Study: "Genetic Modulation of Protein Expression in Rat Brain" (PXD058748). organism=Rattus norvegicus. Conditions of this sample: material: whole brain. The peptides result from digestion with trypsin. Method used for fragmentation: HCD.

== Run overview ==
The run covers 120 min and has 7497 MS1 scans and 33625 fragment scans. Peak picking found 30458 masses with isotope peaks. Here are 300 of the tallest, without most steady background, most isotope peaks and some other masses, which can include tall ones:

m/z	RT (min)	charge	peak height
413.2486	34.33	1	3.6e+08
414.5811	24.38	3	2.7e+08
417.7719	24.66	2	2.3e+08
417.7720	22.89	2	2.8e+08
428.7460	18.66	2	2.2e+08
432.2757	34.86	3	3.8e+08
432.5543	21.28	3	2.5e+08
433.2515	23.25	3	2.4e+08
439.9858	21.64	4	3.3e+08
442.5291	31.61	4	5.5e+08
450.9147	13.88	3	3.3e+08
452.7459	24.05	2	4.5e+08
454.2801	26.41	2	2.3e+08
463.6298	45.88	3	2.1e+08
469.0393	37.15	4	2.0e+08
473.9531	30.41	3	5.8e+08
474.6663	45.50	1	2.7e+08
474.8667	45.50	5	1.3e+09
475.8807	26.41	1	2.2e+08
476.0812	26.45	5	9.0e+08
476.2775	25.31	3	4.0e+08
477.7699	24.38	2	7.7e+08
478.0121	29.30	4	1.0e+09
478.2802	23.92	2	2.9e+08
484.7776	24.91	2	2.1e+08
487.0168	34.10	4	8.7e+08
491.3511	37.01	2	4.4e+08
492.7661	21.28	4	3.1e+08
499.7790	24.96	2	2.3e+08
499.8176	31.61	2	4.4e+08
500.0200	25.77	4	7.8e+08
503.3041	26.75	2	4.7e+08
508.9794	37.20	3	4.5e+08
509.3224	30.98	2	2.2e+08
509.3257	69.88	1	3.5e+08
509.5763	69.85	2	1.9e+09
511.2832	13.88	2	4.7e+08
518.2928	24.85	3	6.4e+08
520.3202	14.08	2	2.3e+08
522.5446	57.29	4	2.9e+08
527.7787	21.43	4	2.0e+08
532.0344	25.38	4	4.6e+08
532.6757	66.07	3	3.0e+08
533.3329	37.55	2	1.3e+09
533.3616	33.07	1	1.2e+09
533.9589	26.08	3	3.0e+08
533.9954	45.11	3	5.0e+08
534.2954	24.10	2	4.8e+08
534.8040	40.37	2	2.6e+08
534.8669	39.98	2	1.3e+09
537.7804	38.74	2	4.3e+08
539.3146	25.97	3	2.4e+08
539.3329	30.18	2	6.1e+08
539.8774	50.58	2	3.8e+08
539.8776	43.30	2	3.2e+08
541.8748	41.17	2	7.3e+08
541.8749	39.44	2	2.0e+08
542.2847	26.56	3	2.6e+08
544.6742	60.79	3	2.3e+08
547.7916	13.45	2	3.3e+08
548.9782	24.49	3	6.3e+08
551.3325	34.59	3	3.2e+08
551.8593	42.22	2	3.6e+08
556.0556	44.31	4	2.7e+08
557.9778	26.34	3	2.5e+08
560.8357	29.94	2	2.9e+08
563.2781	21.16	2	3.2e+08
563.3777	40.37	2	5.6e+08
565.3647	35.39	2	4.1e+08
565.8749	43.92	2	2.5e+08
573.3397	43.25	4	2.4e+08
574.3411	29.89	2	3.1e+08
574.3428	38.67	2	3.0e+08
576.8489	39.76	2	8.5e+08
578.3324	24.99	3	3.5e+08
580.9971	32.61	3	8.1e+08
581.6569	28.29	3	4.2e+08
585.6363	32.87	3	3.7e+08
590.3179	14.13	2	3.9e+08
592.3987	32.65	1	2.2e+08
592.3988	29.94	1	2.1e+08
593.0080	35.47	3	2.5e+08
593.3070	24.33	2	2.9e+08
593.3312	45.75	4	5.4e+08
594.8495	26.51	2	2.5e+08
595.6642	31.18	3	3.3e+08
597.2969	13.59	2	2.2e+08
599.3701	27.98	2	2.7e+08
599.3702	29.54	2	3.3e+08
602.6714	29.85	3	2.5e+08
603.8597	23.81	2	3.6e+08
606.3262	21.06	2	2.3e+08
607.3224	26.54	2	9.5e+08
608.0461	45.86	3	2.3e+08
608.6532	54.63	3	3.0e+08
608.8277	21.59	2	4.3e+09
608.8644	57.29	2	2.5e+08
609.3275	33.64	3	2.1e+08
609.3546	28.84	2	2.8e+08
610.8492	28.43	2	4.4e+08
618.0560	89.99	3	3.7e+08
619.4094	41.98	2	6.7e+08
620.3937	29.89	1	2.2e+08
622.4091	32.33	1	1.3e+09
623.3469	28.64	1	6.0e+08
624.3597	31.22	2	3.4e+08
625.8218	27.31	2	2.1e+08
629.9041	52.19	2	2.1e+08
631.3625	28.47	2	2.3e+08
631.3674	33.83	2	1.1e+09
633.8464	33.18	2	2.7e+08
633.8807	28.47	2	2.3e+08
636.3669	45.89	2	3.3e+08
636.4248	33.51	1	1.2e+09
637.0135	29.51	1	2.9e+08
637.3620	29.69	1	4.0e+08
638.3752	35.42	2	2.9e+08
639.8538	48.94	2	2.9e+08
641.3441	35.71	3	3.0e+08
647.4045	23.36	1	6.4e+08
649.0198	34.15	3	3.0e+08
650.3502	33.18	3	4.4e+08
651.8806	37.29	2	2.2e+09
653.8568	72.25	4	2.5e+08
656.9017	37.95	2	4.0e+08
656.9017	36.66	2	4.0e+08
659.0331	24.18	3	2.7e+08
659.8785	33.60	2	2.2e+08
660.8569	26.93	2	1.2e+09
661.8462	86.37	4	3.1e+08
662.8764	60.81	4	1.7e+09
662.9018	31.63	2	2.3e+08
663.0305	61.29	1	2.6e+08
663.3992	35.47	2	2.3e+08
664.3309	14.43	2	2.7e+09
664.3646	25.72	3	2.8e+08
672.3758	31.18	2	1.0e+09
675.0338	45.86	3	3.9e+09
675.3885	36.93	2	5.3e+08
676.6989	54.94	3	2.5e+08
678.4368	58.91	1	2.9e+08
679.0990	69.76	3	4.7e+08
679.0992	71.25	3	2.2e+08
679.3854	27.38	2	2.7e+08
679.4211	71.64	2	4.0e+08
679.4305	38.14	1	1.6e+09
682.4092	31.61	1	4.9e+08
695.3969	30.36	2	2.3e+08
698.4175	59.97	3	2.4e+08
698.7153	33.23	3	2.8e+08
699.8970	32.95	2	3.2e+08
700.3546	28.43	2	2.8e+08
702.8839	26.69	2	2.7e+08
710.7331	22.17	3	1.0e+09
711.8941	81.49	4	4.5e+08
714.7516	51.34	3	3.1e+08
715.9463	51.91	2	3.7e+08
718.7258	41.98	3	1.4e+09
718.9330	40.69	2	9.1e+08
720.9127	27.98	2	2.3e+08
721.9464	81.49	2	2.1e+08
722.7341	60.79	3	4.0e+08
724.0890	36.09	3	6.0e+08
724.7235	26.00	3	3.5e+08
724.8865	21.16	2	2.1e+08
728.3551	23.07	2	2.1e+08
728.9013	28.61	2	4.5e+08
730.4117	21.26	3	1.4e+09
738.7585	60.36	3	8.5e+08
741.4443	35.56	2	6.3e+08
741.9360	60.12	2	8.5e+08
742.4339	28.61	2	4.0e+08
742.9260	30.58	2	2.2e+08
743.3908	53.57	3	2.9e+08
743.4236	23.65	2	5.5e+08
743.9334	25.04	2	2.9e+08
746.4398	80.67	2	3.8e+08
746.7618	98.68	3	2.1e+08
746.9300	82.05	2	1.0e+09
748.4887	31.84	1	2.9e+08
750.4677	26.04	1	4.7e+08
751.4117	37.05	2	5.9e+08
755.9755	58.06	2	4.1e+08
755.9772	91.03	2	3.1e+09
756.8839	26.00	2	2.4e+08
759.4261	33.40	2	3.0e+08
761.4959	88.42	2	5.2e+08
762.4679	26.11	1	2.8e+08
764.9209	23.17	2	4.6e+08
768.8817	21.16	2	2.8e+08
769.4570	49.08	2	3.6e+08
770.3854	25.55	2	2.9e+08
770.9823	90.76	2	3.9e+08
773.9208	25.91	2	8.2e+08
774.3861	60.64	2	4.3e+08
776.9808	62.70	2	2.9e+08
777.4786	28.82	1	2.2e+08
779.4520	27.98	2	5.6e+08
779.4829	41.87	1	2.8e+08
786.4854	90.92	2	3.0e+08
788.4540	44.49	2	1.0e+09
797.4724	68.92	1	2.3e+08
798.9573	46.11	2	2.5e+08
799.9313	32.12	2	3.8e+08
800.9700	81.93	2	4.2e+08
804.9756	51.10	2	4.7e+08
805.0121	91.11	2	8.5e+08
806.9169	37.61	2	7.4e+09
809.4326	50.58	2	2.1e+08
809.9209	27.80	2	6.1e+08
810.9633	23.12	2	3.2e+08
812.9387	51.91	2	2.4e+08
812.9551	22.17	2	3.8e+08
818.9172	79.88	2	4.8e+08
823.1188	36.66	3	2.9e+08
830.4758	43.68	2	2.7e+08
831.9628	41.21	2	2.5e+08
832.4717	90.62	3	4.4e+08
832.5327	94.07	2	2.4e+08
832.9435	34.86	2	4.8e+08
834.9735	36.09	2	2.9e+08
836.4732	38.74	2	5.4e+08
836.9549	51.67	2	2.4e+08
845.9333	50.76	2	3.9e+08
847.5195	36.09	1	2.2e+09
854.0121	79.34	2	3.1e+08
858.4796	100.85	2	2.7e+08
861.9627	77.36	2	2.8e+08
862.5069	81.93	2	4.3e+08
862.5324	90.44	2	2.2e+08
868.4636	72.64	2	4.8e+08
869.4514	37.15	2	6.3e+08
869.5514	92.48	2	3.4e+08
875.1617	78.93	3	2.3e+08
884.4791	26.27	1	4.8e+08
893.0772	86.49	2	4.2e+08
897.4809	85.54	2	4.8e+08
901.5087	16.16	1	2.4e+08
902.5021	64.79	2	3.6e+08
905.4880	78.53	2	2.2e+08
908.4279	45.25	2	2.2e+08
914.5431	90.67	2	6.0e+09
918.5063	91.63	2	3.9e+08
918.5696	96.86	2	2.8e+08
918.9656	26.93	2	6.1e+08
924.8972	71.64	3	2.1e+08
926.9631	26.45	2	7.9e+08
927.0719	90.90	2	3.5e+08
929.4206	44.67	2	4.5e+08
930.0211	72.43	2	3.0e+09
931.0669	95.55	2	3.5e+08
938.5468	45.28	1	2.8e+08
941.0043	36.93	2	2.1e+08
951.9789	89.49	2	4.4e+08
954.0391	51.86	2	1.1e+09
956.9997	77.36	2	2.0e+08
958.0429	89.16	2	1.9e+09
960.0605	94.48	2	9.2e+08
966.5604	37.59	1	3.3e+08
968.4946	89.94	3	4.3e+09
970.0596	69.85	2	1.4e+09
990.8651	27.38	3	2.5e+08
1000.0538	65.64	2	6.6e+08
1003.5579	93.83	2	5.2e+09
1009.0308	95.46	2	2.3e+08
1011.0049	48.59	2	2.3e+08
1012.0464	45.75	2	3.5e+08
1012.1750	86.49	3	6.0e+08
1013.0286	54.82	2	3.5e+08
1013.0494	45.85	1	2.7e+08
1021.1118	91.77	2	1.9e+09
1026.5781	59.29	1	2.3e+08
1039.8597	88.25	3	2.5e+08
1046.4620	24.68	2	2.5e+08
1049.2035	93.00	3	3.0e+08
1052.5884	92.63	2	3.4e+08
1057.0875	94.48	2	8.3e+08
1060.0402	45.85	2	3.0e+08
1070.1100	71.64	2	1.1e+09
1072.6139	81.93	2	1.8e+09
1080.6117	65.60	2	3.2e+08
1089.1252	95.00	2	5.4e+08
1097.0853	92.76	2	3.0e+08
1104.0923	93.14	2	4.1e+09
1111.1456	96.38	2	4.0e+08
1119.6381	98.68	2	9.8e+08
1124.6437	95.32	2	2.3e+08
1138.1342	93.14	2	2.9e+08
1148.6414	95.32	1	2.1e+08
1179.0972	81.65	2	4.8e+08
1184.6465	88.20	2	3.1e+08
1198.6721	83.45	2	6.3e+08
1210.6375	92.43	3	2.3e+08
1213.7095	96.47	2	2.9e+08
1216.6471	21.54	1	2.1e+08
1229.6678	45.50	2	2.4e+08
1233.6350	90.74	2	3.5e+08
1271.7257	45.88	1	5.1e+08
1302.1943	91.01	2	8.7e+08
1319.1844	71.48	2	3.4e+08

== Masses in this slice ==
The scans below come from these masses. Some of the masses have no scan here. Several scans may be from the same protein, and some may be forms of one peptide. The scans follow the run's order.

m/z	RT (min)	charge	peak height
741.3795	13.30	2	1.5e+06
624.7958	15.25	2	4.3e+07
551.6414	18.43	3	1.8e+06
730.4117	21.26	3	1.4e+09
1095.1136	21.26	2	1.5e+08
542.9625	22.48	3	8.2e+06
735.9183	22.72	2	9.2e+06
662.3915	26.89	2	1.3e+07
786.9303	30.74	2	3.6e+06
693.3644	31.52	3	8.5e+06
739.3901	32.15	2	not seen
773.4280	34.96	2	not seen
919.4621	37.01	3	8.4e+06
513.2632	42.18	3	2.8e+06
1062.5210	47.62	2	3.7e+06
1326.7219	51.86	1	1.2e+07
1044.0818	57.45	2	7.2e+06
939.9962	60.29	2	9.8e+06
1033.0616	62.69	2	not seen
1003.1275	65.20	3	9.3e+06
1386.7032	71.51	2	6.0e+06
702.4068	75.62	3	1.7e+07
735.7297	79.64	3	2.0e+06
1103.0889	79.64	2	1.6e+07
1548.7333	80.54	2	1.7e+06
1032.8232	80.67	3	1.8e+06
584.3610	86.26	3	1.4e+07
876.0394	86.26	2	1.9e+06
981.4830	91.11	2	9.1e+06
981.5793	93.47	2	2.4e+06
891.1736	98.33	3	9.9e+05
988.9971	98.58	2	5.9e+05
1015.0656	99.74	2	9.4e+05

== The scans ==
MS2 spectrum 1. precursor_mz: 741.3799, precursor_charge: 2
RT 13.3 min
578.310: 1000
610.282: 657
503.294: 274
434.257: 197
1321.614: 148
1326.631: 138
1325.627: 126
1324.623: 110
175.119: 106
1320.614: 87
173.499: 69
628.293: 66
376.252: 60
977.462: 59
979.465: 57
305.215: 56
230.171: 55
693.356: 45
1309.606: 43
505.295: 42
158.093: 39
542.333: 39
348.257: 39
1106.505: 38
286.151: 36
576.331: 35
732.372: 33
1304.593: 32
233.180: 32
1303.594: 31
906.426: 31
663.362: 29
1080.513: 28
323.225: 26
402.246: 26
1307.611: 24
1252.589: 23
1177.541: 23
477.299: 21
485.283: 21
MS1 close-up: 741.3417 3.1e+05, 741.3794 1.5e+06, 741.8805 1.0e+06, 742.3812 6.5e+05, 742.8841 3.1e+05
Suggested sequence: (tmtpro)-AEASSNDTVGAR
How sure: confident, 99%
Assigned peaks: y1-17 (158.093), y1 (175.119), y3-17 (286.151), cleaved tag (305.215), a1 (348.257), b1 (376.252), y4 (402.246), a2 (477.299), y5-18 (485.283), y5 (503.294), b2 (505.295), b3 (576.331), b4 (663.362), y9 (906.426), y10 (977.462), b7 (979.465), b8 (1080.513), y11 (1106.505)

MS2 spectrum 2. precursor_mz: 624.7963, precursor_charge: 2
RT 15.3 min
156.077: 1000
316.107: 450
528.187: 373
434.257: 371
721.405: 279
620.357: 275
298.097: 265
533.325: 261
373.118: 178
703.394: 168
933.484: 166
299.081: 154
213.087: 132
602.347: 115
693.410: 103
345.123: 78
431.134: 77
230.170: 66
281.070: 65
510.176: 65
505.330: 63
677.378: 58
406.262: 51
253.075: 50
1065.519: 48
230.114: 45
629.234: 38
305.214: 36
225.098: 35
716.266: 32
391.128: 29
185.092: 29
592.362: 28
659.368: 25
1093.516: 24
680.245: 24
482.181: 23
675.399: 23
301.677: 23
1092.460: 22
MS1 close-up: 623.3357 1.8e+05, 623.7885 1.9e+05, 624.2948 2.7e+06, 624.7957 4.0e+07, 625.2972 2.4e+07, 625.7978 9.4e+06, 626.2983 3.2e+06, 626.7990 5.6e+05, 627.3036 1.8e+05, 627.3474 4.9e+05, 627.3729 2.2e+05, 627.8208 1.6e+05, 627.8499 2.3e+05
Suggested sequence: (tmtpro)-EVSTPDC(cam)H
How sure: confident, 99%
Assigned peaks: y1 (156.077), internal PD-28 (185.092), internal PD (213.087), y2-18 (298.097), cleaved tag (305.214), y2 (316.107), internal PDC(cam) (373.118), a1 (406.262), y3 (431.134), b1 (434.257), a2 (505.330), y4-18 (510.176), y4 (528.187), b2 (533.325), a3 (592.362), b3-18 (602.347), b3 (620.357), y5 (629.234), a4 (693.410), b4-18 (703.394), y6 (716.266), b4 (721.405), b6 (933.484), a7 (1065.519), b7 (1093.516)

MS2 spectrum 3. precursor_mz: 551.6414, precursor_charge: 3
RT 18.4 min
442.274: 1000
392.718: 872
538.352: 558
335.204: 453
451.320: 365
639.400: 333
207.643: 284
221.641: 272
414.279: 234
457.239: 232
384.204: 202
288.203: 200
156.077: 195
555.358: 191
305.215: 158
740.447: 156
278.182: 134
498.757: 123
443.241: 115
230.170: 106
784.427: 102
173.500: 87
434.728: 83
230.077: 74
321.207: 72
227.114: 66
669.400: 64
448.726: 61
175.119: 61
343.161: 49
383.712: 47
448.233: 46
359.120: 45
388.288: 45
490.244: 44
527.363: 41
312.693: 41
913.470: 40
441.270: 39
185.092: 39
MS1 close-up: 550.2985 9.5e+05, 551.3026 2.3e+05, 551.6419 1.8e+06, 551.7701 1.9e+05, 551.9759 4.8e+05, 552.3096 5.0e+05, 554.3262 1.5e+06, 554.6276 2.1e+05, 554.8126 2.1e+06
Suggested sequence: (tmtpro)-HLNDETTSK(tmtpro)
How sure: confident, 99%
Assigned peaks: b1^2 (221.641), internal ND (230.077), b2^2 (278.182), cleaved tag (305.215), b3^2 (335.204), internal LND (343.161), internal NDE (359.120), b4-18^2 (383.712), b4-17^2 (384.204), b4^2 (392.718), a1 (414.279), b1 (442.274), b5-18^2 (448.233), b5-17^2 (448.726), y1 (451.320), b5^2 (457.239), b6-18^2 (498.757), a2 (527.363), y2 (538.352), b2 (555.358), y3 (639.400), b3 (669.400), y4 (740.447), b4 (784.427), b5 (913.470)

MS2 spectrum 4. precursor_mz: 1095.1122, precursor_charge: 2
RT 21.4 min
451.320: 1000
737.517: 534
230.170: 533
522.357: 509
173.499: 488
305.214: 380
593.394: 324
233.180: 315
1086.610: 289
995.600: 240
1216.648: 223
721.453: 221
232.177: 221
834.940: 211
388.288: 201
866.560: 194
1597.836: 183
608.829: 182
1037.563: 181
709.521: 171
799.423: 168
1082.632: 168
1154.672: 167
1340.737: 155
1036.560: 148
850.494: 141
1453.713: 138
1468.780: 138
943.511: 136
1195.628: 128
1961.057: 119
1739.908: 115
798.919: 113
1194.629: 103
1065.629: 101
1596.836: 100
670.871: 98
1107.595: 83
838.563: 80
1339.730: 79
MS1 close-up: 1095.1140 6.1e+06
Suggested sequence: (tmtpro)-K(tmtpro)EESAGEEQAAK(tmtpro)
How sure: confident, 99%
Assigned peaks: cleaved tag (305.214), y1 (451.320), y2 (522.357), y3 (593.394), a1 (709.521), y4 (721.453), b1 (737.517), b9^2 (798.919), b9^2+i (799.423), a2 (838.563), y5 (850.494), b2 (866.560), b3 (995.600), y7 (1036.560), y7+i (1037.563), b4 (1082.632), p-17^2 (1086.610), y8 (1107.595), y9 (1194.629), y9+i (1195.628), b7 (1339.730), b8 (1468.780), b9 (1596.836), b9+i (1597.836)

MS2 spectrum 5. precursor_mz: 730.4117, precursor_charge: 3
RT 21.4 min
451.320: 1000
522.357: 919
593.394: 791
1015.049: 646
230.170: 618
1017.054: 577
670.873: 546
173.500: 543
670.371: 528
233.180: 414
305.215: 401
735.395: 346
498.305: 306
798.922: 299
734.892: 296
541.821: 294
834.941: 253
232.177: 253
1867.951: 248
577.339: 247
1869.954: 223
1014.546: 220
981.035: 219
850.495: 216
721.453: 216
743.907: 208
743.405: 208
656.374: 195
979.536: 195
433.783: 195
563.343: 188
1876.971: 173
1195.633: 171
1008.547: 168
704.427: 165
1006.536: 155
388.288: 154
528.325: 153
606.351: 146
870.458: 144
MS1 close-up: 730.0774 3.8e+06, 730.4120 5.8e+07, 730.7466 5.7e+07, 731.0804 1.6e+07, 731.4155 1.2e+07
Same neutral mass as scan 4, in a different charge state and at about the same time. Shared peaks include that scan's b9^2, y1, y2, y3, y4 and y5.
Suggested sequence: (tmtpro)-K(tmtpro)EESAGEEQAAK(tmtpro)
How sure: confident, 99%
Assigned peaks: cleaved tag (305.215), b2^2 (433.783), y1 (451.320), b3^2 (498.305), y2 (522.357), b4^2 (541.821), b5^2 (577.339), y3 (593.394), b7^2 (670.371), b7^2+i (670.873), y4-17 (704.427), y4 (721.453), b8^2 (734.892), b8^2+i (735.395), b9^2 (798.922), y5 (850.495), y6 (979.536)

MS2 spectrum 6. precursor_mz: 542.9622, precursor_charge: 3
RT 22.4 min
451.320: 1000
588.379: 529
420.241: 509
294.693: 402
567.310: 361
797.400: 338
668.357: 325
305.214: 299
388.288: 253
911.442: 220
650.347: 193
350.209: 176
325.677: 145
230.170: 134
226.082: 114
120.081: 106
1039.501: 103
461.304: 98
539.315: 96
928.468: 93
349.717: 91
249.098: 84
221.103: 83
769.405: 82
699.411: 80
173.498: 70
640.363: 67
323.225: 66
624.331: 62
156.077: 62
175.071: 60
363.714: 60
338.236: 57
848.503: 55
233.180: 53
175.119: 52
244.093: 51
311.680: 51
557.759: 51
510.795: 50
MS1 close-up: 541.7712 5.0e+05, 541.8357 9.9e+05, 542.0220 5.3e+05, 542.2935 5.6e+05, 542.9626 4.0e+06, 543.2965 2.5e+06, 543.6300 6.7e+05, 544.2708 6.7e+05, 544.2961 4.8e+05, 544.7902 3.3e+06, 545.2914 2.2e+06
Suggested sequence: (tmtpro)-DFTENQHK(tmtpro)
How sure: confident, 99%
Assigned peaks: immonium F (120.081), internal EN-18 (226.082), internal EN (244.093), y2^2 (294.693), cleaved tag (305.214), y3-17^2 (350.209), b1 (420.241), y1 (451.320), a2 (539.315), b2 (567.310), y2 (588.379), a3 (640.363), b3-18 (650.347), b3 (668.357), y3-17 (699.411), a4 (769.405), b4 (797.400), b5 (911.442), b6 (1039.501)

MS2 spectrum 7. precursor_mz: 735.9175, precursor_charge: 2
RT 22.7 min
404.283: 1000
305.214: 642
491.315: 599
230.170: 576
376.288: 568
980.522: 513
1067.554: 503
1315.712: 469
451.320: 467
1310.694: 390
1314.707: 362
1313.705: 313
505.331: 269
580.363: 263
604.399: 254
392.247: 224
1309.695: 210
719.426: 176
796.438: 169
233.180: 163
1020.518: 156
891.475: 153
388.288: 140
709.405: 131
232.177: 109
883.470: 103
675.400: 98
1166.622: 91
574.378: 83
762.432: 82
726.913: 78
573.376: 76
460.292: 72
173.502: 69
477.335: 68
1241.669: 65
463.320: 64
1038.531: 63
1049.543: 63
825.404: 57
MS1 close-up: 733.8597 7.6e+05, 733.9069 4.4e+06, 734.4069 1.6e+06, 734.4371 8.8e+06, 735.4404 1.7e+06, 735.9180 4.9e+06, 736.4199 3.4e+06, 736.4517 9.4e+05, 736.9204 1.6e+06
Suggested sequence: (tmtpro)-VSPSSEEK(tmtpro)
How sure: confident, 99%
Assigned peaks: cleaved tag (305.214), a1 (376.288), b1 (404.283), y1 (451.320), a2 (463.320), b2 (491.315), y2 (580.363), b4 (675.400), y3 (709.405), p-18^2 (726.913), b5 (762.432), y4 (796.438), y5 (883.470), b6 (891.475), y6 (980.522), b7 (1020.518), y7-18 (1049.543), y7 (1067.554)

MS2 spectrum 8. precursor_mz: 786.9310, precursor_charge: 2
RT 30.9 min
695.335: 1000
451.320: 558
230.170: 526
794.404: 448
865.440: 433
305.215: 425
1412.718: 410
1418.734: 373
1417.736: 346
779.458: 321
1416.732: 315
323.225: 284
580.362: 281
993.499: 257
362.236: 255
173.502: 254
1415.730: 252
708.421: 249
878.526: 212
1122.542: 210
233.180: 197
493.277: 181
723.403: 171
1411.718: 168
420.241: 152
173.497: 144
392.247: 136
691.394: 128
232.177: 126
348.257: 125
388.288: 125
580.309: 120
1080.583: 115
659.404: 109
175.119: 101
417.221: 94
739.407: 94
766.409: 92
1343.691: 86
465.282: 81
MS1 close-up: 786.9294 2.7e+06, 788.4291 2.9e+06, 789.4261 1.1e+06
Suggested sequence: (tmtpro)-GMSDVAQEK(tmtpro)
How sure: confident, 99%
Assigned peaks: cleaved tag (305.215), b1 (362.236), y1 (451.320), a2 (465.282), b2 (493.277), b3 (580.309), y2 (580.362), y3-17 (691.394), b4 (695.335), y3 (708.421), a5 (766.409), y4 (779.458), b5 (794.404), b6 (865.440), y5 (878.526), b7 (993.499), y7 (1080.583), b8 (1122.542)

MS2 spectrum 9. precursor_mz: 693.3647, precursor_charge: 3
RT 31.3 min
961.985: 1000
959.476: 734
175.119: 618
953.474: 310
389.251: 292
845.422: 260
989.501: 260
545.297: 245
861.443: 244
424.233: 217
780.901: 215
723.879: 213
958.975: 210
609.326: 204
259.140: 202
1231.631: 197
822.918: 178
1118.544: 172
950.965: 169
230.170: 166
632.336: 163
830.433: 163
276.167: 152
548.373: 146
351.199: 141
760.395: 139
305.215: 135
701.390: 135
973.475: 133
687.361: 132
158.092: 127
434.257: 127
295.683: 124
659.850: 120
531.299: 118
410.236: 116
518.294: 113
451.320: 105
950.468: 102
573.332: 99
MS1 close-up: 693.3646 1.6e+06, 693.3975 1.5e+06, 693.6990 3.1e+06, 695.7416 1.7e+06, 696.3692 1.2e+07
Suggested sequence: (tmtpro)-ERQELEQTQNELTR
How sure: confident, 99%
Assigned peaks: y1-17 (158.092), y1 (175.119), y2-17 (259.140), y2 (276.167), b2^2 (295.683), cleaved tag (305.215), b3-17^2 (351.199), y3 (389.251), b4^2 (424.233), b1 (434.257), y4 (518.294), b6^2 (545.297), b2-17 (573.332), b7^2 (609.326), y5 (632.336), b8^2 (659.850), p-18^3 (687.361), b3-17 (701.390), b9^2 (723.879), y6 (760.395), b10^2 (780.901), y13^2 (822.918), b4-17 (830.433), b11^2 (845.422), y7 (861.443), y8 (989.501), y9 (1118.544), y10 (1231.631)

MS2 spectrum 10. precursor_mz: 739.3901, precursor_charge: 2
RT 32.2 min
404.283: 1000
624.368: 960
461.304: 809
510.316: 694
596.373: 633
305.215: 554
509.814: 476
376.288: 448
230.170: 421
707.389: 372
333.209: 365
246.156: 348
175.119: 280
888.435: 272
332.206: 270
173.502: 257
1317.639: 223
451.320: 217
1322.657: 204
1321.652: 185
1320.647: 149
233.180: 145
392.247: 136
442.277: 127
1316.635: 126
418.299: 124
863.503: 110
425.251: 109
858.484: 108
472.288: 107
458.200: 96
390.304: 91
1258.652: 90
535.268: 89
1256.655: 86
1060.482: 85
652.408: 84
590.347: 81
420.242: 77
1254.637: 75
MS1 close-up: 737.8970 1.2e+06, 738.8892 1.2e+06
Suggested sequence: (tmtpro)-LGDAAGSC(cam)PGIR
How sure: probable, 90%
Assigned peaks: y1 (175.119), cleaved tag (305.215), a1 (390.304), b1 (418.299), y4-17 (425.251), y4 (442.277), b3 (590.347), y9 (888.435), y11 (1060.482)

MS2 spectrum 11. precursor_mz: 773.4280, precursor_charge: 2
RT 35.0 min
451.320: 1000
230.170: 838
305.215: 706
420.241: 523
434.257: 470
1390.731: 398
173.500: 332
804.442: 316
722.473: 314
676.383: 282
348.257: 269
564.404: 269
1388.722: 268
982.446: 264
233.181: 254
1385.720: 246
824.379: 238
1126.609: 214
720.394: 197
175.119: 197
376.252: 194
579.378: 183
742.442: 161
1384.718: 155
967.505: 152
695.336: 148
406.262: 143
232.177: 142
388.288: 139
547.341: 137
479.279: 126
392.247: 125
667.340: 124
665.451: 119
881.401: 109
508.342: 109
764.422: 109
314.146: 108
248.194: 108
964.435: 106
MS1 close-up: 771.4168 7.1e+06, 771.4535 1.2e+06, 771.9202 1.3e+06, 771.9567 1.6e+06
Suggested sequence: (tmtpro)-DSGMEGTLK(tmtpro)
How sure: confident, 99%
Assigned peaks: cleaved tag (305.215), a1 (392.247), b1 (420.241), y1 (451.320), a2 (479.279), y2 (564.404), y3 (665.451), a4 (667.340), b4 (695.336), y4 (722.473), p-18^2 (764.422), b5 (824.379), b6 (881.401), b7-18 (964.435), b7 (982.446), y8 (1126.609)

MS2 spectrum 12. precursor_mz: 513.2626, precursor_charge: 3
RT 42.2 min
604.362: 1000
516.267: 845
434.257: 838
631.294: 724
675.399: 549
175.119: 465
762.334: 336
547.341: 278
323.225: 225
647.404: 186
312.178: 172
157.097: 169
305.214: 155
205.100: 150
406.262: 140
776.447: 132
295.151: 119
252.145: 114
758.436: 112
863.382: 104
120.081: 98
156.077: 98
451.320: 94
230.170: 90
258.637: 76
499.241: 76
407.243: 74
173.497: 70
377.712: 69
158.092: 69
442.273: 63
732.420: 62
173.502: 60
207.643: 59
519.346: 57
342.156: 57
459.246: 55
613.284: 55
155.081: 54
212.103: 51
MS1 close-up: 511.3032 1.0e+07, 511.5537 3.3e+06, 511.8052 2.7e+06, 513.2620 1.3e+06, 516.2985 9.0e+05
Suggested sequence: (tmtpro)-ELGATMDGFHR
How sure: confident, 99%
Assigned peaks: immonium F (120.081), y1-17 (158.092), y1 (175.119), y4^2 (258.637), y2-17 (295.151), cleaved tag (305.214), y2 (312.178), internal GFH (342.156), a1 (406.262), b1 (434.257), y3 (459.246), y4-17 (499.241), y4 (516.267), a2 (519.346), b2 (547.341), b3 (604.362), y5-18 (613.284), y5 (631.294), a4 (647.404), b4 (675.399), b5-18 (758.436), y6 (762.334), b5 (776.447), y7 (863.382)

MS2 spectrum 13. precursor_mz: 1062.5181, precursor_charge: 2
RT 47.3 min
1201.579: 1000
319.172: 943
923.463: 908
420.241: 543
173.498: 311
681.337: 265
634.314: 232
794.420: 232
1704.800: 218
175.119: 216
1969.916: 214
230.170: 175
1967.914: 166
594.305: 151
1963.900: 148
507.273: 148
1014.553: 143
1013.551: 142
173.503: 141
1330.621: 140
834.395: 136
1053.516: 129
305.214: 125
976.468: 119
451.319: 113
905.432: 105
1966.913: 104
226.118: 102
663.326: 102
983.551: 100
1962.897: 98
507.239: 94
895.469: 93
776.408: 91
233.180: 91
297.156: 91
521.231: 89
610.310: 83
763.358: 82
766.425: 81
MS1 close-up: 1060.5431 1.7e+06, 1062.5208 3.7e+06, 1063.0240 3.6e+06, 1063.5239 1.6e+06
Suggested sequence: (tmtpro)-DSSSLEPQAAAELSDSGR
How sure: confident, 99%
Assigned peaks: y1 (175.119), internal PQ (226.118), internal PQA (297.156), cleaved tag (305.214), y3 (319.172), b1 (420.241), b2 (507.273), y5 (521.231), b3 (594.305), y6 (634.314), b4-18 (663.326), b4 (681.337), y7 (763.358), a5 (766.425), b5-18 (776.408), b5 (794.420), y8 (834.395), a6 (895.469), y9 (905.432), b6 (923.463), y10 (976.468), p-18^2 (1053.516), y12 (1201.579), y13 (1330.621), y17 (1704.800)

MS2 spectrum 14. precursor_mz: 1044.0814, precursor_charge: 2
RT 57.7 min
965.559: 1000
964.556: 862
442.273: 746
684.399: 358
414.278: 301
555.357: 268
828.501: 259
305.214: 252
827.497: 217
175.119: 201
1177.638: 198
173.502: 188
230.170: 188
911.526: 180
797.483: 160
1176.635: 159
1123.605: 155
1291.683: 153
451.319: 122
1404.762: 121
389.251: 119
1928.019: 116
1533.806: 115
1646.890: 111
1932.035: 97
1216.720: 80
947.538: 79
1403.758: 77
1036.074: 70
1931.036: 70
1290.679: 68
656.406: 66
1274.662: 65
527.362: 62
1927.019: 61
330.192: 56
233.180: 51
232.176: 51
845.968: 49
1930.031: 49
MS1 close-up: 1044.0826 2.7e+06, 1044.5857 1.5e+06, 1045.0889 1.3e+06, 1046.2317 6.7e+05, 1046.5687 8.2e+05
Suggested sequence: (tmtpro)-HLEINPDHPIVETLR
How sure: confident, 99%
Assigned peaks: y1 (175.119), cleaved tag (305.214), y3 (389.251), a1 (414.278), b1 (442.273), a2 (527.362), b2 (555.357), a3 (656.406), b3 (684.399), b4 (797.483), y7 (827.497), b5 (911.526), y8-17 (947.538), y8 (964.556), y8+i (965.559), b7 (1123.605), y10 (1176.635), y10+i (1177.638), y11 (1290.679), y12 (1403.758), y12+i (1404.762)

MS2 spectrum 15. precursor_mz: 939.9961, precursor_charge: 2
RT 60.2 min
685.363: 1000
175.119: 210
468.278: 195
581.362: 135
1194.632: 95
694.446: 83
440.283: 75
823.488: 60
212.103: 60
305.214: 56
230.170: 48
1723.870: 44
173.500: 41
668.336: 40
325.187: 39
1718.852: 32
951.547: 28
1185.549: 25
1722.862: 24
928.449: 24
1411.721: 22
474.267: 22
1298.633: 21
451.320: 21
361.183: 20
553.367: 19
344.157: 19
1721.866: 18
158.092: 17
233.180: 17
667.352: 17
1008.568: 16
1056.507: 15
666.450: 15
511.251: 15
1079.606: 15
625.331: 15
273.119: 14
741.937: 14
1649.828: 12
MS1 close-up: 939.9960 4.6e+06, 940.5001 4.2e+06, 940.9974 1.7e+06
Suggested sequence: (tmtpro)-YLLEQGADPNIADR
How sure: confident, 99%
Assigned peaks: y1-17 (158.092), y1 (175.119), internal PN (212.103), y2-17 (273.119), cleaved tag (305.214), internal PNI (325.187), y3-17 (344.157), y3 (361.183), a1 (440.283), b1 (468.278), y4 (474.267), internal PNIAD (511.251), a2 (553.367), b2 (581.362), a3 (666.450), y6-18 (667.352), y6-17 (668.336), y6 (685.363), b3 (694.446), b4 (823.488), y9 (928.449), b5 (951.547), b6 (1008.568), y10 (1056.507), b7 (1079.606), y11 (1185.549), b8 (1194.632), y12 (1298.633), y13 (1411.721)

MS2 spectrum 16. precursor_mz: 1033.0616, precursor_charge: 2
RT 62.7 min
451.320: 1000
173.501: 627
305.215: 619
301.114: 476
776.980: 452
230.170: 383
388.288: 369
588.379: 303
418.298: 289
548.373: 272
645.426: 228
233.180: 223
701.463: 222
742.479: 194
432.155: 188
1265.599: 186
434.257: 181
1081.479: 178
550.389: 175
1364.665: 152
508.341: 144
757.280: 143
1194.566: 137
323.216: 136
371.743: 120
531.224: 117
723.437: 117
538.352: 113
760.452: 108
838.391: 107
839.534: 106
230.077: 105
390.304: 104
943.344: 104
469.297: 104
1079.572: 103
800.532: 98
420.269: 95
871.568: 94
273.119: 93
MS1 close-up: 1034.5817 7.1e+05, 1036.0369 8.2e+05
Suggested sequence: (tmtpro)-EGSMENEIAVLHK(tmtpro)
How sure: confident, 99%
Assigned peaks: cleaved tag (305.215), b1 (434.257), y1 (451.320), y2 (588.379), y3 (701.463), y4 (800.532), b5 (838.391), y5 (871.568), b7 (1081.479), b8 (1194.566), b9 (1265.599), b10 (1364.665)

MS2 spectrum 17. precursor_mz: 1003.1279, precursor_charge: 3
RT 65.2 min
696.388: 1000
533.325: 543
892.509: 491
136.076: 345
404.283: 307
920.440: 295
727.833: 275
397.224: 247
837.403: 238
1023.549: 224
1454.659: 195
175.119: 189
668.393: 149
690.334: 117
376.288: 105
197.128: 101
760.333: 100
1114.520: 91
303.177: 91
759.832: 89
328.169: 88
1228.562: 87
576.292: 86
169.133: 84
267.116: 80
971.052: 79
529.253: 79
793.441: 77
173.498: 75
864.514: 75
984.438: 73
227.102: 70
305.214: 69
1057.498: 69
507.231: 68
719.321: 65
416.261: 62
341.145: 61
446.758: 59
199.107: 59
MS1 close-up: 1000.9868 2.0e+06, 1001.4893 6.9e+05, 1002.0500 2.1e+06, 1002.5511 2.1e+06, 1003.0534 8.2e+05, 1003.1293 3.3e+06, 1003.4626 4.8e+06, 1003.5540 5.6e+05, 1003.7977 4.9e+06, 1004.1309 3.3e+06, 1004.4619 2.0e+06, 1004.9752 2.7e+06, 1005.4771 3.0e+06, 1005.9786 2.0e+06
Suggested sequence: (tmtpro)-VEYPVMYSTDPENGHM(ox)FNC(cam)IQR
How sure: confident, 99%
Assigned peaks: immonium Y (136.076), internal PV-28 (169.133), y1 (175.119), internal PV (197.128), internal PE-28 (199.107), internal PE (227.102), y2 (303.177), cleaved tag (305.214), internal PVM (328.169), internal PEN (341.145), a1 (376.288), b1 (404.283), y3 (416.261), b2 (533.325), y4 (576.292), a3 (668.393), y5 (690.334), b3 (696.388), y12-64^2 (727.833), y12^2 (759.832), y12^2+i (760.333), b4 (793.441), y6 (837.403), a5 (864.514), b5 (892.509), y7-64 (920.440), y7 (984.438), b6 (1023.549), y8-64 (1057.498), y9-64 (1114.520), y10-64 (1228.562), y12-64 (1454.659)

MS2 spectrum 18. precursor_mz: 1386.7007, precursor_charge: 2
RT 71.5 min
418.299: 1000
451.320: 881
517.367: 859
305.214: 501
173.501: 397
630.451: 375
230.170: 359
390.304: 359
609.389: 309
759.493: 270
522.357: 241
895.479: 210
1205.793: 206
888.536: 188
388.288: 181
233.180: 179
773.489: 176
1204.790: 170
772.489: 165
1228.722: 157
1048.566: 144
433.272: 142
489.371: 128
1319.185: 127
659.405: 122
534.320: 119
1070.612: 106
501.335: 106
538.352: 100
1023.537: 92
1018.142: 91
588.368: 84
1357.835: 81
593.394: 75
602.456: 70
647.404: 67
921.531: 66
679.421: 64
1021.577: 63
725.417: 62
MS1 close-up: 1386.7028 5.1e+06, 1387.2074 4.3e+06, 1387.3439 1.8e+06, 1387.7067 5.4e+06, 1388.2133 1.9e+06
Suggested sequence: (tmtpro)-LVIEEC(cam)PLTC(cam)ETQGNDSAK(tmtpro)
How sure: confident, 99%
Assigned peaks: cleaved tag (305.214), a1 (390.304), b1 (418.299), y1 (451.320), a2 (489.371), b2 (517.367), y2 (522.357), a3 (602.456), y3 (609.389), b3 (630.451), b4 (759.493), b5 (888.536), y6 (895.479), y7 (1023.537), b6 (1048.566)

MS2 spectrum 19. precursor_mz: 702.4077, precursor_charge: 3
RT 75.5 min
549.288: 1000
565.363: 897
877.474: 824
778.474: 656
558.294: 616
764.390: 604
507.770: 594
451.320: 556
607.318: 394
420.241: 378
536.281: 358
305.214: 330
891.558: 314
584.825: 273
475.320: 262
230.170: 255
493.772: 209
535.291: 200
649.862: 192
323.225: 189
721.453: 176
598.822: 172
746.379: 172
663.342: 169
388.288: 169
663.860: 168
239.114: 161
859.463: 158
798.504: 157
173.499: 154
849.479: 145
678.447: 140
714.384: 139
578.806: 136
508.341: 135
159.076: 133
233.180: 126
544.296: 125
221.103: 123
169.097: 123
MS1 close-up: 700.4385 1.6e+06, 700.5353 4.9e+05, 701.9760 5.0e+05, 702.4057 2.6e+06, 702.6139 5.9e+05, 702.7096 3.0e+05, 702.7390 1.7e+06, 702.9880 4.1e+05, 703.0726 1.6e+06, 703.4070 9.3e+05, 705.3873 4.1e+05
Suggested sequence: (tmtpro)-DWGTLHTVIGGVNK(tmtpro)
How sure: confident, 99%
Assigned peaks: internal GT (159.076), internal HT-18 (221.103), internal HT (239.114), cleaved tag (305.214), b1 (420.241), y1 (451.320), b6^2 (507.770), b7-18^2 (549.288), b7^2 (558.294), y2 (565.363), b8-18^2 (598.822), b3 (663.342), y4 (721.453), b4-18 (746.379), b4 (764.390), y5 (778.474), a5 (849.479), b5-18 (859.463), b5 (877.474), y6 (891.558)

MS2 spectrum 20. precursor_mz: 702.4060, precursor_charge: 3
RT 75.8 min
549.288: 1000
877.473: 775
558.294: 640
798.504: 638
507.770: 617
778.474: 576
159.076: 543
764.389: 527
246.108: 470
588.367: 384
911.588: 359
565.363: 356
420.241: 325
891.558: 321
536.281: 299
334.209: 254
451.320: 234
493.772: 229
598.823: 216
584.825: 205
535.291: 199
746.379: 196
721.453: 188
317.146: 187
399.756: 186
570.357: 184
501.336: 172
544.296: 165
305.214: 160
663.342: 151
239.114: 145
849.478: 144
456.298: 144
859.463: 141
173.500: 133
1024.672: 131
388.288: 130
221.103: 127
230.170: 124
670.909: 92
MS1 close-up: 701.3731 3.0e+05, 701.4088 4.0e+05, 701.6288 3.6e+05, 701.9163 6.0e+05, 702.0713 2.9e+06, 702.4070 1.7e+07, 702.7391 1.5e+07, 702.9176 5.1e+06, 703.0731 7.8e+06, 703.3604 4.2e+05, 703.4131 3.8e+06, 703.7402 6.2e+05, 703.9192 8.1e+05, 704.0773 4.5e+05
The same precursor as scan 19 and at about the same time. Recurring here: that scan's b5, b6^2, b7^2, y1, y2, y4, y5 and y6.
Suggested sequence: (tmtpro)-DWGTLHTVIGGVNK(tmtpro)
How sure: confident, 99%
Assigned peaks: internal GT (159.076), internal HT-18 (221.103), internal HT (239.114), cleaved tag (305.214), b1 (420.241), y1 (451.320), b6^2 (507.770), b7-18^2 (549.288), b7^2 (558.294), y2 (565.363), b8-18^2 (598.823), b3 (663.342), y4 (721.453), b4-18 (746.379), b4 (764.389), y5 (778.474), a5 (849.478), b5-18 (859.463), b5 (877.473), y6 (891.558)

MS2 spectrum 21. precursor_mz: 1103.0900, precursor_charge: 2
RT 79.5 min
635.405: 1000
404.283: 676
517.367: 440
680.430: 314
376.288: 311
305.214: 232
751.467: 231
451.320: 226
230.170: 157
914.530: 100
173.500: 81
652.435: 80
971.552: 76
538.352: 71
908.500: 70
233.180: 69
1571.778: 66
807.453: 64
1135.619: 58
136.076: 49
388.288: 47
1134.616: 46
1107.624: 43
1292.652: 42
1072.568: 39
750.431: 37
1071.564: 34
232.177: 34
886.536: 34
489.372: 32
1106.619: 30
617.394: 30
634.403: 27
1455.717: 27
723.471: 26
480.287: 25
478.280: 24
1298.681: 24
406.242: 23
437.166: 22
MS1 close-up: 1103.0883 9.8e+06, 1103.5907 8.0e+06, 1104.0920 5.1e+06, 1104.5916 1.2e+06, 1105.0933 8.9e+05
Suggested sequence: (tmtpro)-VLYAYGYYTGDPSK(tmtpro)
How sure: confident, 99%
Assigned peaks: immonium Y (136.076), cleaved tag (305.214), a1 (376.288), b1 (404.283), internal YTGD (437.166), y1 (451.320), a2 (489.372), b2 (517.367), y2 (538.352), y3-18 (617.394), y3 (635.405), a3 (652.435), b3 (680.430), a4 (723.471), y4 (750.431), b4 (751.467), y5 (807.453), a5 (886.536), y6 (908.500), b5 (914.530), b6 (971.552), y7 (1071.564), y7+i (1072.568), a7 (1106.619), b7 (1134.616), b7+i (1135.619)

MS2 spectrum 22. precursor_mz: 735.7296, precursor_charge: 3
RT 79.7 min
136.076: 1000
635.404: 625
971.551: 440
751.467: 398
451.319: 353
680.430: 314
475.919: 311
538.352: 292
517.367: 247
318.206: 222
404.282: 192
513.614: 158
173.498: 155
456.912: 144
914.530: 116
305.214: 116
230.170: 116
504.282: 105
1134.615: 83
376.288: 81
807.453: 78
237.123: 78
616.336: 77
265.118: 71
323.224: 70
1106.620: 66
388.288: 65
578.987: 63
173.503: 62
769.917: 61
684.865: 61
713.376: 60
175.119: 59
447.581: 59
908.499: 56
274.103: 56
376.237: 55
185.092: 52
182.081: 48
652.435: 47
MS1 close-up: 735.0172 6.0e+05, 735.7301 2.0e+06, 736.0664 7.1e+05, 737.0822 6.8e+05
The same neutral mass as scan 21, at another charge and at about the same time. Recurring here: scan 21's b5, b6, b7, y1, y2, y3, y5 and y6.
Suggested sequence: (tmtpro)-VLYAYGYYTGDPSK(tmtpro)
How sure: confident, 99%
Assigned peaks: immonium Y (136.076), internal PS (185.092), internal YT-28 (237.123), internal YT (265.118), internal TGD (274.103), cleaved tag (305.214), y3^2 (318.206), a1 (376.288), b1 (404.282), y1 (451.319), b2 (517.367), y2 (538.352), y3 (635.404), a3 (652.435), b3 (680.430), b4 (751.467), y5 (807.453), y6 (908.499), b5 (914.530), b6 (971.551), a7 (1106.620), b7 (1134.615)

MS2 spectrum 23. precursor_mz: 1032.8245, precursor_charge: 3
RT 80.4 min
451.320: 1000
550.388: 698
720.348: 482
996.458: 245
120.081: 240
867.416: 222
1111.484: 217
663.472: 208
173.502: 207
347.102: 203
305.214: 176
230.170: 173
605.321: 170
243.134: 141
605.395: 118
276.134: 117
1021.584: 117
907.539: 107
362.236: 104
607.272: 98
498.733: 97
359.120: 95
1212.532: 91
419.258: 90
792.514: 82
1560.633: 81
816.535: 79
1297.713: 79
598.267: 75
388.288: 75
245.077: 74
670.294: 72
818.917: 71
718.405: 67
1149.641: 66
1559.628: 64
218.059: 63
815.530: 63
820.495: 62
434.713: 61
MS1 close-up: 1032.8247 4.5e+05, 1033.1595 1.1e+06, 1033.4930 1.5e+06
Suggested sequence: (tmtpro)-GGGEDFEDTC(cam)GELEFQNDEIVK(tmtpro)
How sure: confident, 99%
Assigned peaks: immonium F (120.081), internal C(cam)G (218.059), internal EL (243.134), internal ED (245.077), internal FQ (276.134), cleaved tag (305.214), internal C(cam)GE (347.102), internal NDE (359.120), b1 (362.236), b2 (419.258), y1 (451.320), y2 (550.388), b4 (605.321), y3 (663.472), b5 (720.348), y4 (792.514), b6 (867.416), y5 (907.539), b7 (996.458), y6 (1021.584), b8 (1111.484), y7 (1149.641), b9 (1212.532)

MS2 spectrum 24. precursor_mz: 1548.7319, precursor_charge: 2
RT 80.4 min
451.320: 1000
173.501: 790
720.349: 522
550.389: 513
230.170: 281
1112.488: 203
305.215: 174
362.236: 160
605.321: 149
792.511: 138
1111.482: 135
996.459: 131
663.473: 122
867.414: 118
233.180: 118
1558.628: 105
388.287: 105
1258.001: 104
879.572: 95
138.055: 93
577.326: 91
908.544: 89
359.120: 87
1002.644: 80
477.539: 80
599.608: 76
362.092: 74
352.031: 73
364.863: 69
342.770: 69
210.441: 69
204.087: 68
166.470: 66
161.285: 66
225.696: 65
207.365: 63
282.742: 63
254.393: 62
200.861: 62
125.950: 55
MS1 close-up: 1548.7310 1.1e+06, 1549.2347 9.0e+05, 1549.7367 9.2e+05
Same neutral mass as scan 23, at another charge and at about the same time. The peaks in common include that scan's b5, b6, b7, b8, y1, y2, y3 and y4.
Suggested sequence: (tmtpro)-GGGEDFEDTC(cam)GELEFQNDEIVK(tmtpro)
How sure: confident, 99%
Assigned peaks: cleaved tag (305.215), internal NDE (359.120), b1 (362.236), y1 (451.320), y2 (550.389), a4 (577.326), b4 (605.321), y3 (663.473), b5 (720.349), y4 (792.511), b6 (867.414), b7 (996.459), b8 (1111.482), b12 (1558.628)

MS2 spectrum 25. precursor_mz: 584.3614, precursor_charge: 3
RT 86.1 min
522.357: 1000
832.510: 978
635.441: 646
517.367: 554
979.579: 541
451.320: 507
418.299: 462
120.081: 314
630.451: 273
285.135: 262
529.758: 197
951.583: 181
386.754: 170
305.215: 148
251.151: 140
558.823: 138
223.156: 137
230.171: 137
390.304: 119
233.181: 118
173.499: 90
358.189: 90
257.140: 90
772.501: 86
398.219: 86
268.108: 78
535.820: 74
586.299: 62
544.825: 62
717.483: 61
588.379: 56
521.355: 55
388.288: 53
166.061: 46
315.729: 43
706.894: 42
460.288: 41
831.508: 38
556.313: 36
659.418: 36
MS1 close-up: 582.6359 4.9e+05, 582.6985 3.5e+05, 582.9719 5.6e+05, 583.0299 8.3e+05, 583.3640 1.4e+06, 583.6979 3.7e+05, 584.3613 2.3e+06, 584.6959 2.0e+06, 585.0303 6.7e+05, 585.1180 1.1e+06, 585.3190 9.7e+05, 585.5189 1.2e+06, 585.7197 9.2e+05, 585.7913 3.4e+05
Suggested sequence: (tmtpro)-IVISDFHLAK(tmtpro)
How sure: confident, 99%
Assigned peaks: immonium F (120.081), internal HL-28 (223.156), internal HL (251.151), internal FH-28 (257.140), internal FH (285.135), cleaved tag (305.215), y4^2 (386.754), a1 (390.304), internal FHL (398.219), b1 (418.299), y1 (451.320), y5^2 (460.288), b2 (517.367), y2 (522.357), b7^2 (558.823), b3 (630.451), y3 (635.441), b4 (717.483), y4 (772.501), b5 (832.510), a6 (951.583), b6 (979.579)

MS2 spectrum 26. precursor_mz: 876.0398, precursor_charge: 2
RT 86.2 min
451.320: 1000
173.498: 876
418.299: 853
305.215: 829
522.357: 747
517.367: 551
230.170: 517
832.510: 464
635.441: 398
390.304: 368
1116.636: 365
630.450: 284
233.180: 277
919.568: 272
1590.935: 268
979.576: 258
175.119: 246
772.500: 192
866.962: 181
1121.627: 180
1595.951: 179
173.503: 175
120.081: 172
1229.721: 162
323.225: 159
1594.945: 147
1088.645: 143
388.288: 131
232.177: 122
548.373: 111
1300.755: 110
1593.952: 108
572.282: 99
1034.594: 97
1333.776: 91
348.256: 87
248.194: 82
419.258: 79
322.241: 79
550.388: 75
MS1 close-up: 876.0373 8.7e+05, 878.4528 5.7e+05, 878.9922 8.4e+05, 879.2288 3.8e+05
Same neutral mass as scan 25, in a different charge state and at about the same time. The peaks in common include that scan's b2, b3, b5, b6, y1, y2, y3 and y4.
Suggested sequence: (tmtpro)-IVISDFHLAK(tmtpro)
How sure: confident, 99%
Assigned peaks: immonium F (120.081), cleaved tag (305.215), a1 (390.304), b1 (418.299), y1 (451.320), b2 (517.367), y2 (522.357), b3 (630.450), y3 (635.441), y4 (772.500), b5 (832.510), y5 (919.568), b6 (979.576), y6 (1034.594), a7 (1088.645), b7 (1116.636), y7 (1121.627), b8 (1229.721), b9 (1300.755), y9 (1333.776)

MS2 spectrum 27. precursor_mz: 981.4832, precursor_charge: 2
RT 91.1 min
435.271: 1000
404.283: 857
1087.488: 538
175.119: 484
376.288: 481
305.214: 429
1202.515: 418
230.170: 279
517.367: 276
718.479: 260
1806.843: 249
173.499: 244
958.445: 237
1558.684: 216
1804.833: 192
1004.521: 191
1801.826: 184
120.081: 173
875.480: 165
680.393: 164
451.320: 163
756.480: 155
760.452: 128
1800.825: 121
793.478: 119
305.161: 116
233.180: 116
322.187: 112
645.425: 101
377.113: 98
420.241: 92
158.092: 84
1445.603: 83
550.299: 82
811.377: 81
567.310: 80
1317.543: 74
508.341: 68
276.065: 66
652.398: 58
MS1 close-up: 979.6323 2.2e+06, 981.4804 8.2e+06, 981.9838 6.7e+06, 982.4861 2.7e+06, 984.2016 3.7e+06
Suggested sequence: (tmtpro)-VLQDDEFTC(cam)DLFR
How sure: confident, 99%
Assigned peaks: immonium F (120.081), y1-17 (158.092), y1 (175.119), internal C(cam)D (276.065), y2-17 (305.161), cleaved tag (305.214), y2 (322.187), a1 (376.288), internal TC(cam)D (377.113), b1 (404.283), y3 (435.271), b2 (517.367), y4 (550.299), b3 (645.425), b4 (760.452), y6 (811.377), b5 (875.480), y7 (958.445), b6 (1004.521), y8 (1087.488), y9 (1202.515), y10 (1317.543), y11 (1445.603), y12 (1558.684)

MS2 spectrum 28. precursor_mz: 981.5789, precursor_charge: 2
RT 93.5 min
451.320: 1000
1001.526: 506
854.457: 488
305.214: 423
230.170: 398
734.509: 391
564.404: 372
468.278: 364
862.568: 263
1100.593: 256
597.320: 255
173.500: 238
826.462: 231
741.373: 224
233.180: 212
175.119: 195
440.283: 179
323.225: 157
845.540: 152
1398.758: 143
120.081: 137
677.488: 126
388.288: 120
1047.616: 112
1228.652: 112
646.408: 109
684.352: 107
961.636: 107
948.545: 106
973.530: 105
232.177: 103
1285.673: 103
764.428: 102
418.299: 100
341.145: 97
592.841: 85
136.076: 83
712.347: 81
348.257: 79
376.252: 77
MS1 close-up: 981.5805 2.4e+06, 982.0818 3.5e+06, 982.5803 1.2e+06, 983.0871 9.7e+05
Suggested sequence: (tmtpro)-YESGLFVQGLLK(tmtpro)
How sure: confident, 99%
Assigned peaks: immonium F (120.081), immonium Y (136.076), cleaved tag (305.214), a1 (440.283), y1 (451.320), b1 (468.278), y2 (564.404), b2 (597.320), y3 (677.488), b3 (684.352), y4 (734.509), b4 (741.373), a5 (826.462), y5-17 (845.540), b5 (854.457), y5 (862.568), y6 (961.636), a6 (973.530), b6 (1001.526), b7 (1100.593), b8 (1228.652), b9 (1285.673), b10 (1398.758)

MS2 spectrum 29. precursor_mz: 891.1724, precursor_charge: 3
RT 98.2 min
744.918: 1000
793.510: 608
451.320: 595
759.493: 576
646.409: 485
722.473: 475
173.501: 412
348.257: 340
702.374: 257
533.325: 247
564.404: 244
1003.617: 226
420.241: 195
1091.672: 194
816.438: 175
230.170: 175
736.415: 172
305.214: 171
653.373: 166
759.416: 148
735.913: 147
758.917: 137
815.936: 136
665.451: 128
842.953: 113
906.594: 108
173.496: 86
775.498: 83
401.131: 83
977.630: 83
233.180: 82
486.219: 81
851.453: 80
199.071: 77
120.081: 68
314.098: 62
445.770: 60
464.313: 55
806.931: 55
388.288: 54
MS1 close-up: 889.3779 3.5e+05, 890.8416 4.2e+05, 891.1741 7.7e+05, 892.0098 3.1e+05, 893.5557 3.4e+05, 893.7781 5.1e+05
Suggested sequence: (tmtpro)-DILLMLSDM(ox)DINAIAGTLK(tmtpro)
How sure: probable, 90%
Assigned peaks: cleaved tag (305.214), b1 (420.241), y1 (451.320), b2 (533.325), y2 (564.404), b3 (646.409), y3 (665.451), y4 (722.473), b4 (759.493), y5-18 (775.498), y5 (793.510), y6 (906.594), y7 (977.630), b6 (1003.617), y8 (1091.672)

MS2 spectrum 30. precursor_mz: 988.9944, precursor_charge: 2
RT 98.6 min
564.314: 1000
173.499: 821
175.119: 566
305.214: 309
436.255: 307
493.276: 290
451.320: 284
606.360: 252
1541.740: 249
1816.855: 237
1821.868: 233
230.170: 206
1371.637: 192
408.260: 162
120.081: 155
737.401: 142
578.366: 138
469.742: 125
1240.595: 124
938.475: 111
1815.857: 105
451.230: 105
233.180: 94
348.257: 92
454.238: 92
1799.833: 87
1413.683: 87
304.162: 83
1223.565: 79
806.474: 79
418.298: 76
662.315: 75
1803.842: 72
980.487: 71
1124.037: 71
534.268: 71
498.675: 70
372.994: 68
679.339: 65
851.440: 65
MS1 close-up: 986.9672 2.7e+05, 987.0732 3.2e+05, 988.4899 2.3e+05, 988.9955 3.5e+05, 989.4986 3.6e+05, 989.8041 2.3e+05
Suggested sequence: (tmtpro)-MGIMNSFVNDIFER
How sure: confident, 99%
Assigned peaks: immonium F (120.081), y1 (175.119), y2 (304.162), cleaved tag (305.214), a1 (408.260), b1 (436.255), y3 (451.230), b2 (493.276), y4 (564.314), a3 (578.366), b3 (606.360), y5-17 (662.315), y5 (679.339), b4 (737.401), b5 (851.440), b6 (938.475), p-17^2 (980.487), y10-17 (1223.565), y10 (1240.595), y11 (1371.637), b10 (1413.683), y13 (1541.740)

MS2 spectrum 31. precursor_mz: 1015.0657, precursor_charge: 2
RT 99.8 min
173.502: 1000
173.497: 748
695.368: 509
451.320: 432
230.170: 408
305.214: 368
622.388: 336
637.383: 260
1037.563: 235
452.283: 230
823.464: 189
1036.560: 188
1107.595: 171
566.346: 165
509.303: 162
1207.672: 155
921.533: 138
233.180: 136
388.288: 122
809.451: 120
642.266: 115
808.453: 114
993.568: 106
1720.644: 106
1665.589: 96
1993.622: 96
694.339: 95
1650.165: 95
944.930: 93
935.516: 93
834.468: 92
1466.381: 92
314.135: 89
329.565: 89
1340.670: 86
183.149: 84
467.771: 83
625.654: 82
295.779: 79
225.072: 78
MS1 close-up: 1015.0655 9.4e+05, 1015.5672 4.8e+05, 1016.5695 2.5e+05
Suggested sequence: (tmtpro)-FQDLLDAVWADK(tmtpro)
How sure: confident, 99%
Assigned peaks: cleaved tag (305.214), y1 (451.320), b1 (452.283), y2 (566.346), y3 (637.383), b3 (695.368), b4 (808.453), b4+i (809.451), y4 (823.464), b5 (921.533), y6 (993.568), b6 (1036.560), b6+i (1037.563), b7 (1107.595)

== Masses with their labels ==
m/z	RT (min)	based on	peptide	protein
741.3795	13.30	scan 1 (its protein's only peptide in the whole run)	(tmtpro)-AEASSNDTVGAR	Cic (rests on one peptide)
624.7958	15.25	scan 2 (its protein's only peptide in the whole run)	(tmtpro)-EVSTPDC(cam)H	Mag (rests on one peptide)
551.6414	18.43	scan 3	(tmtpro)-HLNDETTSK(tmtpro)	Cyrib
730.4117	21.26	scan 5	(tmtpro)-K(tmtpro)EESAGEEQAAK(tmtpro)	Nefl
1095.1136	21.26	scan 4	(tmtpro)-K(tmtpro)EESAGEEQAAK(tmtpro)	Nefl
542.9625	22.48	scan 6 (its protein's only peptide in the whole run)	(tmtpro)-DFTENQHK(tmtpro)	Usp8 (rests on one peptide)
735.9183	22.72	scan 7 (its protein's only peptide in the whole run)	(tmtpro)-VSPSSEEK(tmtpro)	Dnajb2 (rests on one peptide)
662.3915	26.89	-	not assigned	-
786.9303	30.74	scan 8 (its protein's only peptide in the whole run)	(tmtpro)-GMSDVAQEK(tmtpro)	Flii (rests on one peptide)
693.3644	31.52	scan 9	(tmtpro)-ERQELEQTQNELTR	Kif3b
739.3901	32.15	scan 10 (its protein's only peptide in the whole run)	(tmtpro)-LGDAAGSC(cam)PGIR	Ccdc85a (rests on one peptide)
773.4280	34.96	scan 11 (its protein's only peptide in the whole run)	(tmtpro)-DSGMEGTLK(tmtpro)	Ppp1r13b (rests on one peptide)
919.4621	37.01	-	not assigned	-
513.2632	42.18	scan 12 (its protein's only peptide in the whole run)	(tmtpro)-ELGATMDGFHR	Washc5 (rests on one peptide)
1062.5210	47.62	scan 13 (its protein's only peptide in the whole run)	(tmtpro)-DSSSLEPQAAAELSDSGR	Ube2o (rests on one peptide)
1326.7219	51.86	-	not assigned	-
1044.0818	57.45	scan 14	(tmtpro)-HLEINPDHPIVETLR	Hsp90ab1
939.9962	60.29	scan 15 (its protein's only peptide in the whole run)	(tmtpro)-YLLEQGADPNIADR	Ankrd34a (rests on one peptide)
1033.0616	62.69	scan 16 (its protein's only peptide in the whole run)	(tmtpro)-EGSMENEIAVLHK(tmtpro)	Camk1 (rests on one peptide)
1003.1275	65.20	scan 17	(tmtpro)-VEYPVMYSTDPENGHM(ox)FNC(cam)IQR	Mgst3
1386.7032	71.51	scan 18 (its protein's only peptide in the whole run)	(tmtpro)-LVIEEC(cam)PLTC(cam)ETQGNDSAK(tmtpro)	Rftn2 (rests on one peptide)
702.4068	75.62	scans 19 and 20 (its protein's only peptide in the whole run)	(tmtpro)-DWGTLHTVIGGVNK(tmtpro)	Gjb6 (rests on one peptide)
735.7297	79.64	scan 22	(tmtpro)-VLYAYGYYTGDPSK(tmtpro)	Mgst3
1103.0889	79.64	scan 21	(tmtpro)-VLYAYGYYTGDPSK(tmtpro)	Mgst3
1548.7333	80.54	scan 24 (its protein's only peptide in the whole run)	(tmtpro)-GGGEDFEDTC(cam)GELEFQNDEIVK(tmtpro)	Slc8a1 (rests on one peptide)
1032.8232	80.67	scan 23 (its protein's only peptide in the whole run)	(tmtpro)-GGGEDFEDTC(cam)GELEFQNDEIVK(tmtpro)	Slc8a1 (rests on one peptide)
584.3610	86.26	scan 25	(tmtpro)-IVISDFHLAK(tmtpro)	Camkv
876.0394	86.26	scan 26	(tmtpro)-IVISDFHLAK(tmtpro)	Camkv
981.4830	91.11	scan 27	(tmtpro)-VLQDDEFTC(cam)DLFR	Ryr2
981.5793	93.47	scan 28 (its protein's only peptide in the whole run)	(tmtpro)-YESGLFVQGLLK(tmtpro)	C9orf72 (rests on one peptide)
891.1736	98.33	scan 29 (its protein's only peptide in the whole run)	(tmtpro)-DILLMLSDM(ox)DINAIAGTLK(tmtpro)	Abr (rests on one peptide)
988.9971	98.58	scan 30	(tmtpro)-MGIMNSFVNDIFER	Histone H2B type 1 (Q00715)
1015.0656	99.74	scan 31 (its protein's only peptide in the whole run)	(tmtpro)-FQDLLDAVWADK(tmtpro)	Thbs1 (rests on one peptide)

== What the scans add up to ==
- Scans 17, 21 and 22: 2 peptides of Microsomal glutathione S-transferase 3 (Mgst3, D4ADS4). These scans cover residues 107-128 and 167-180 of its 221 residues.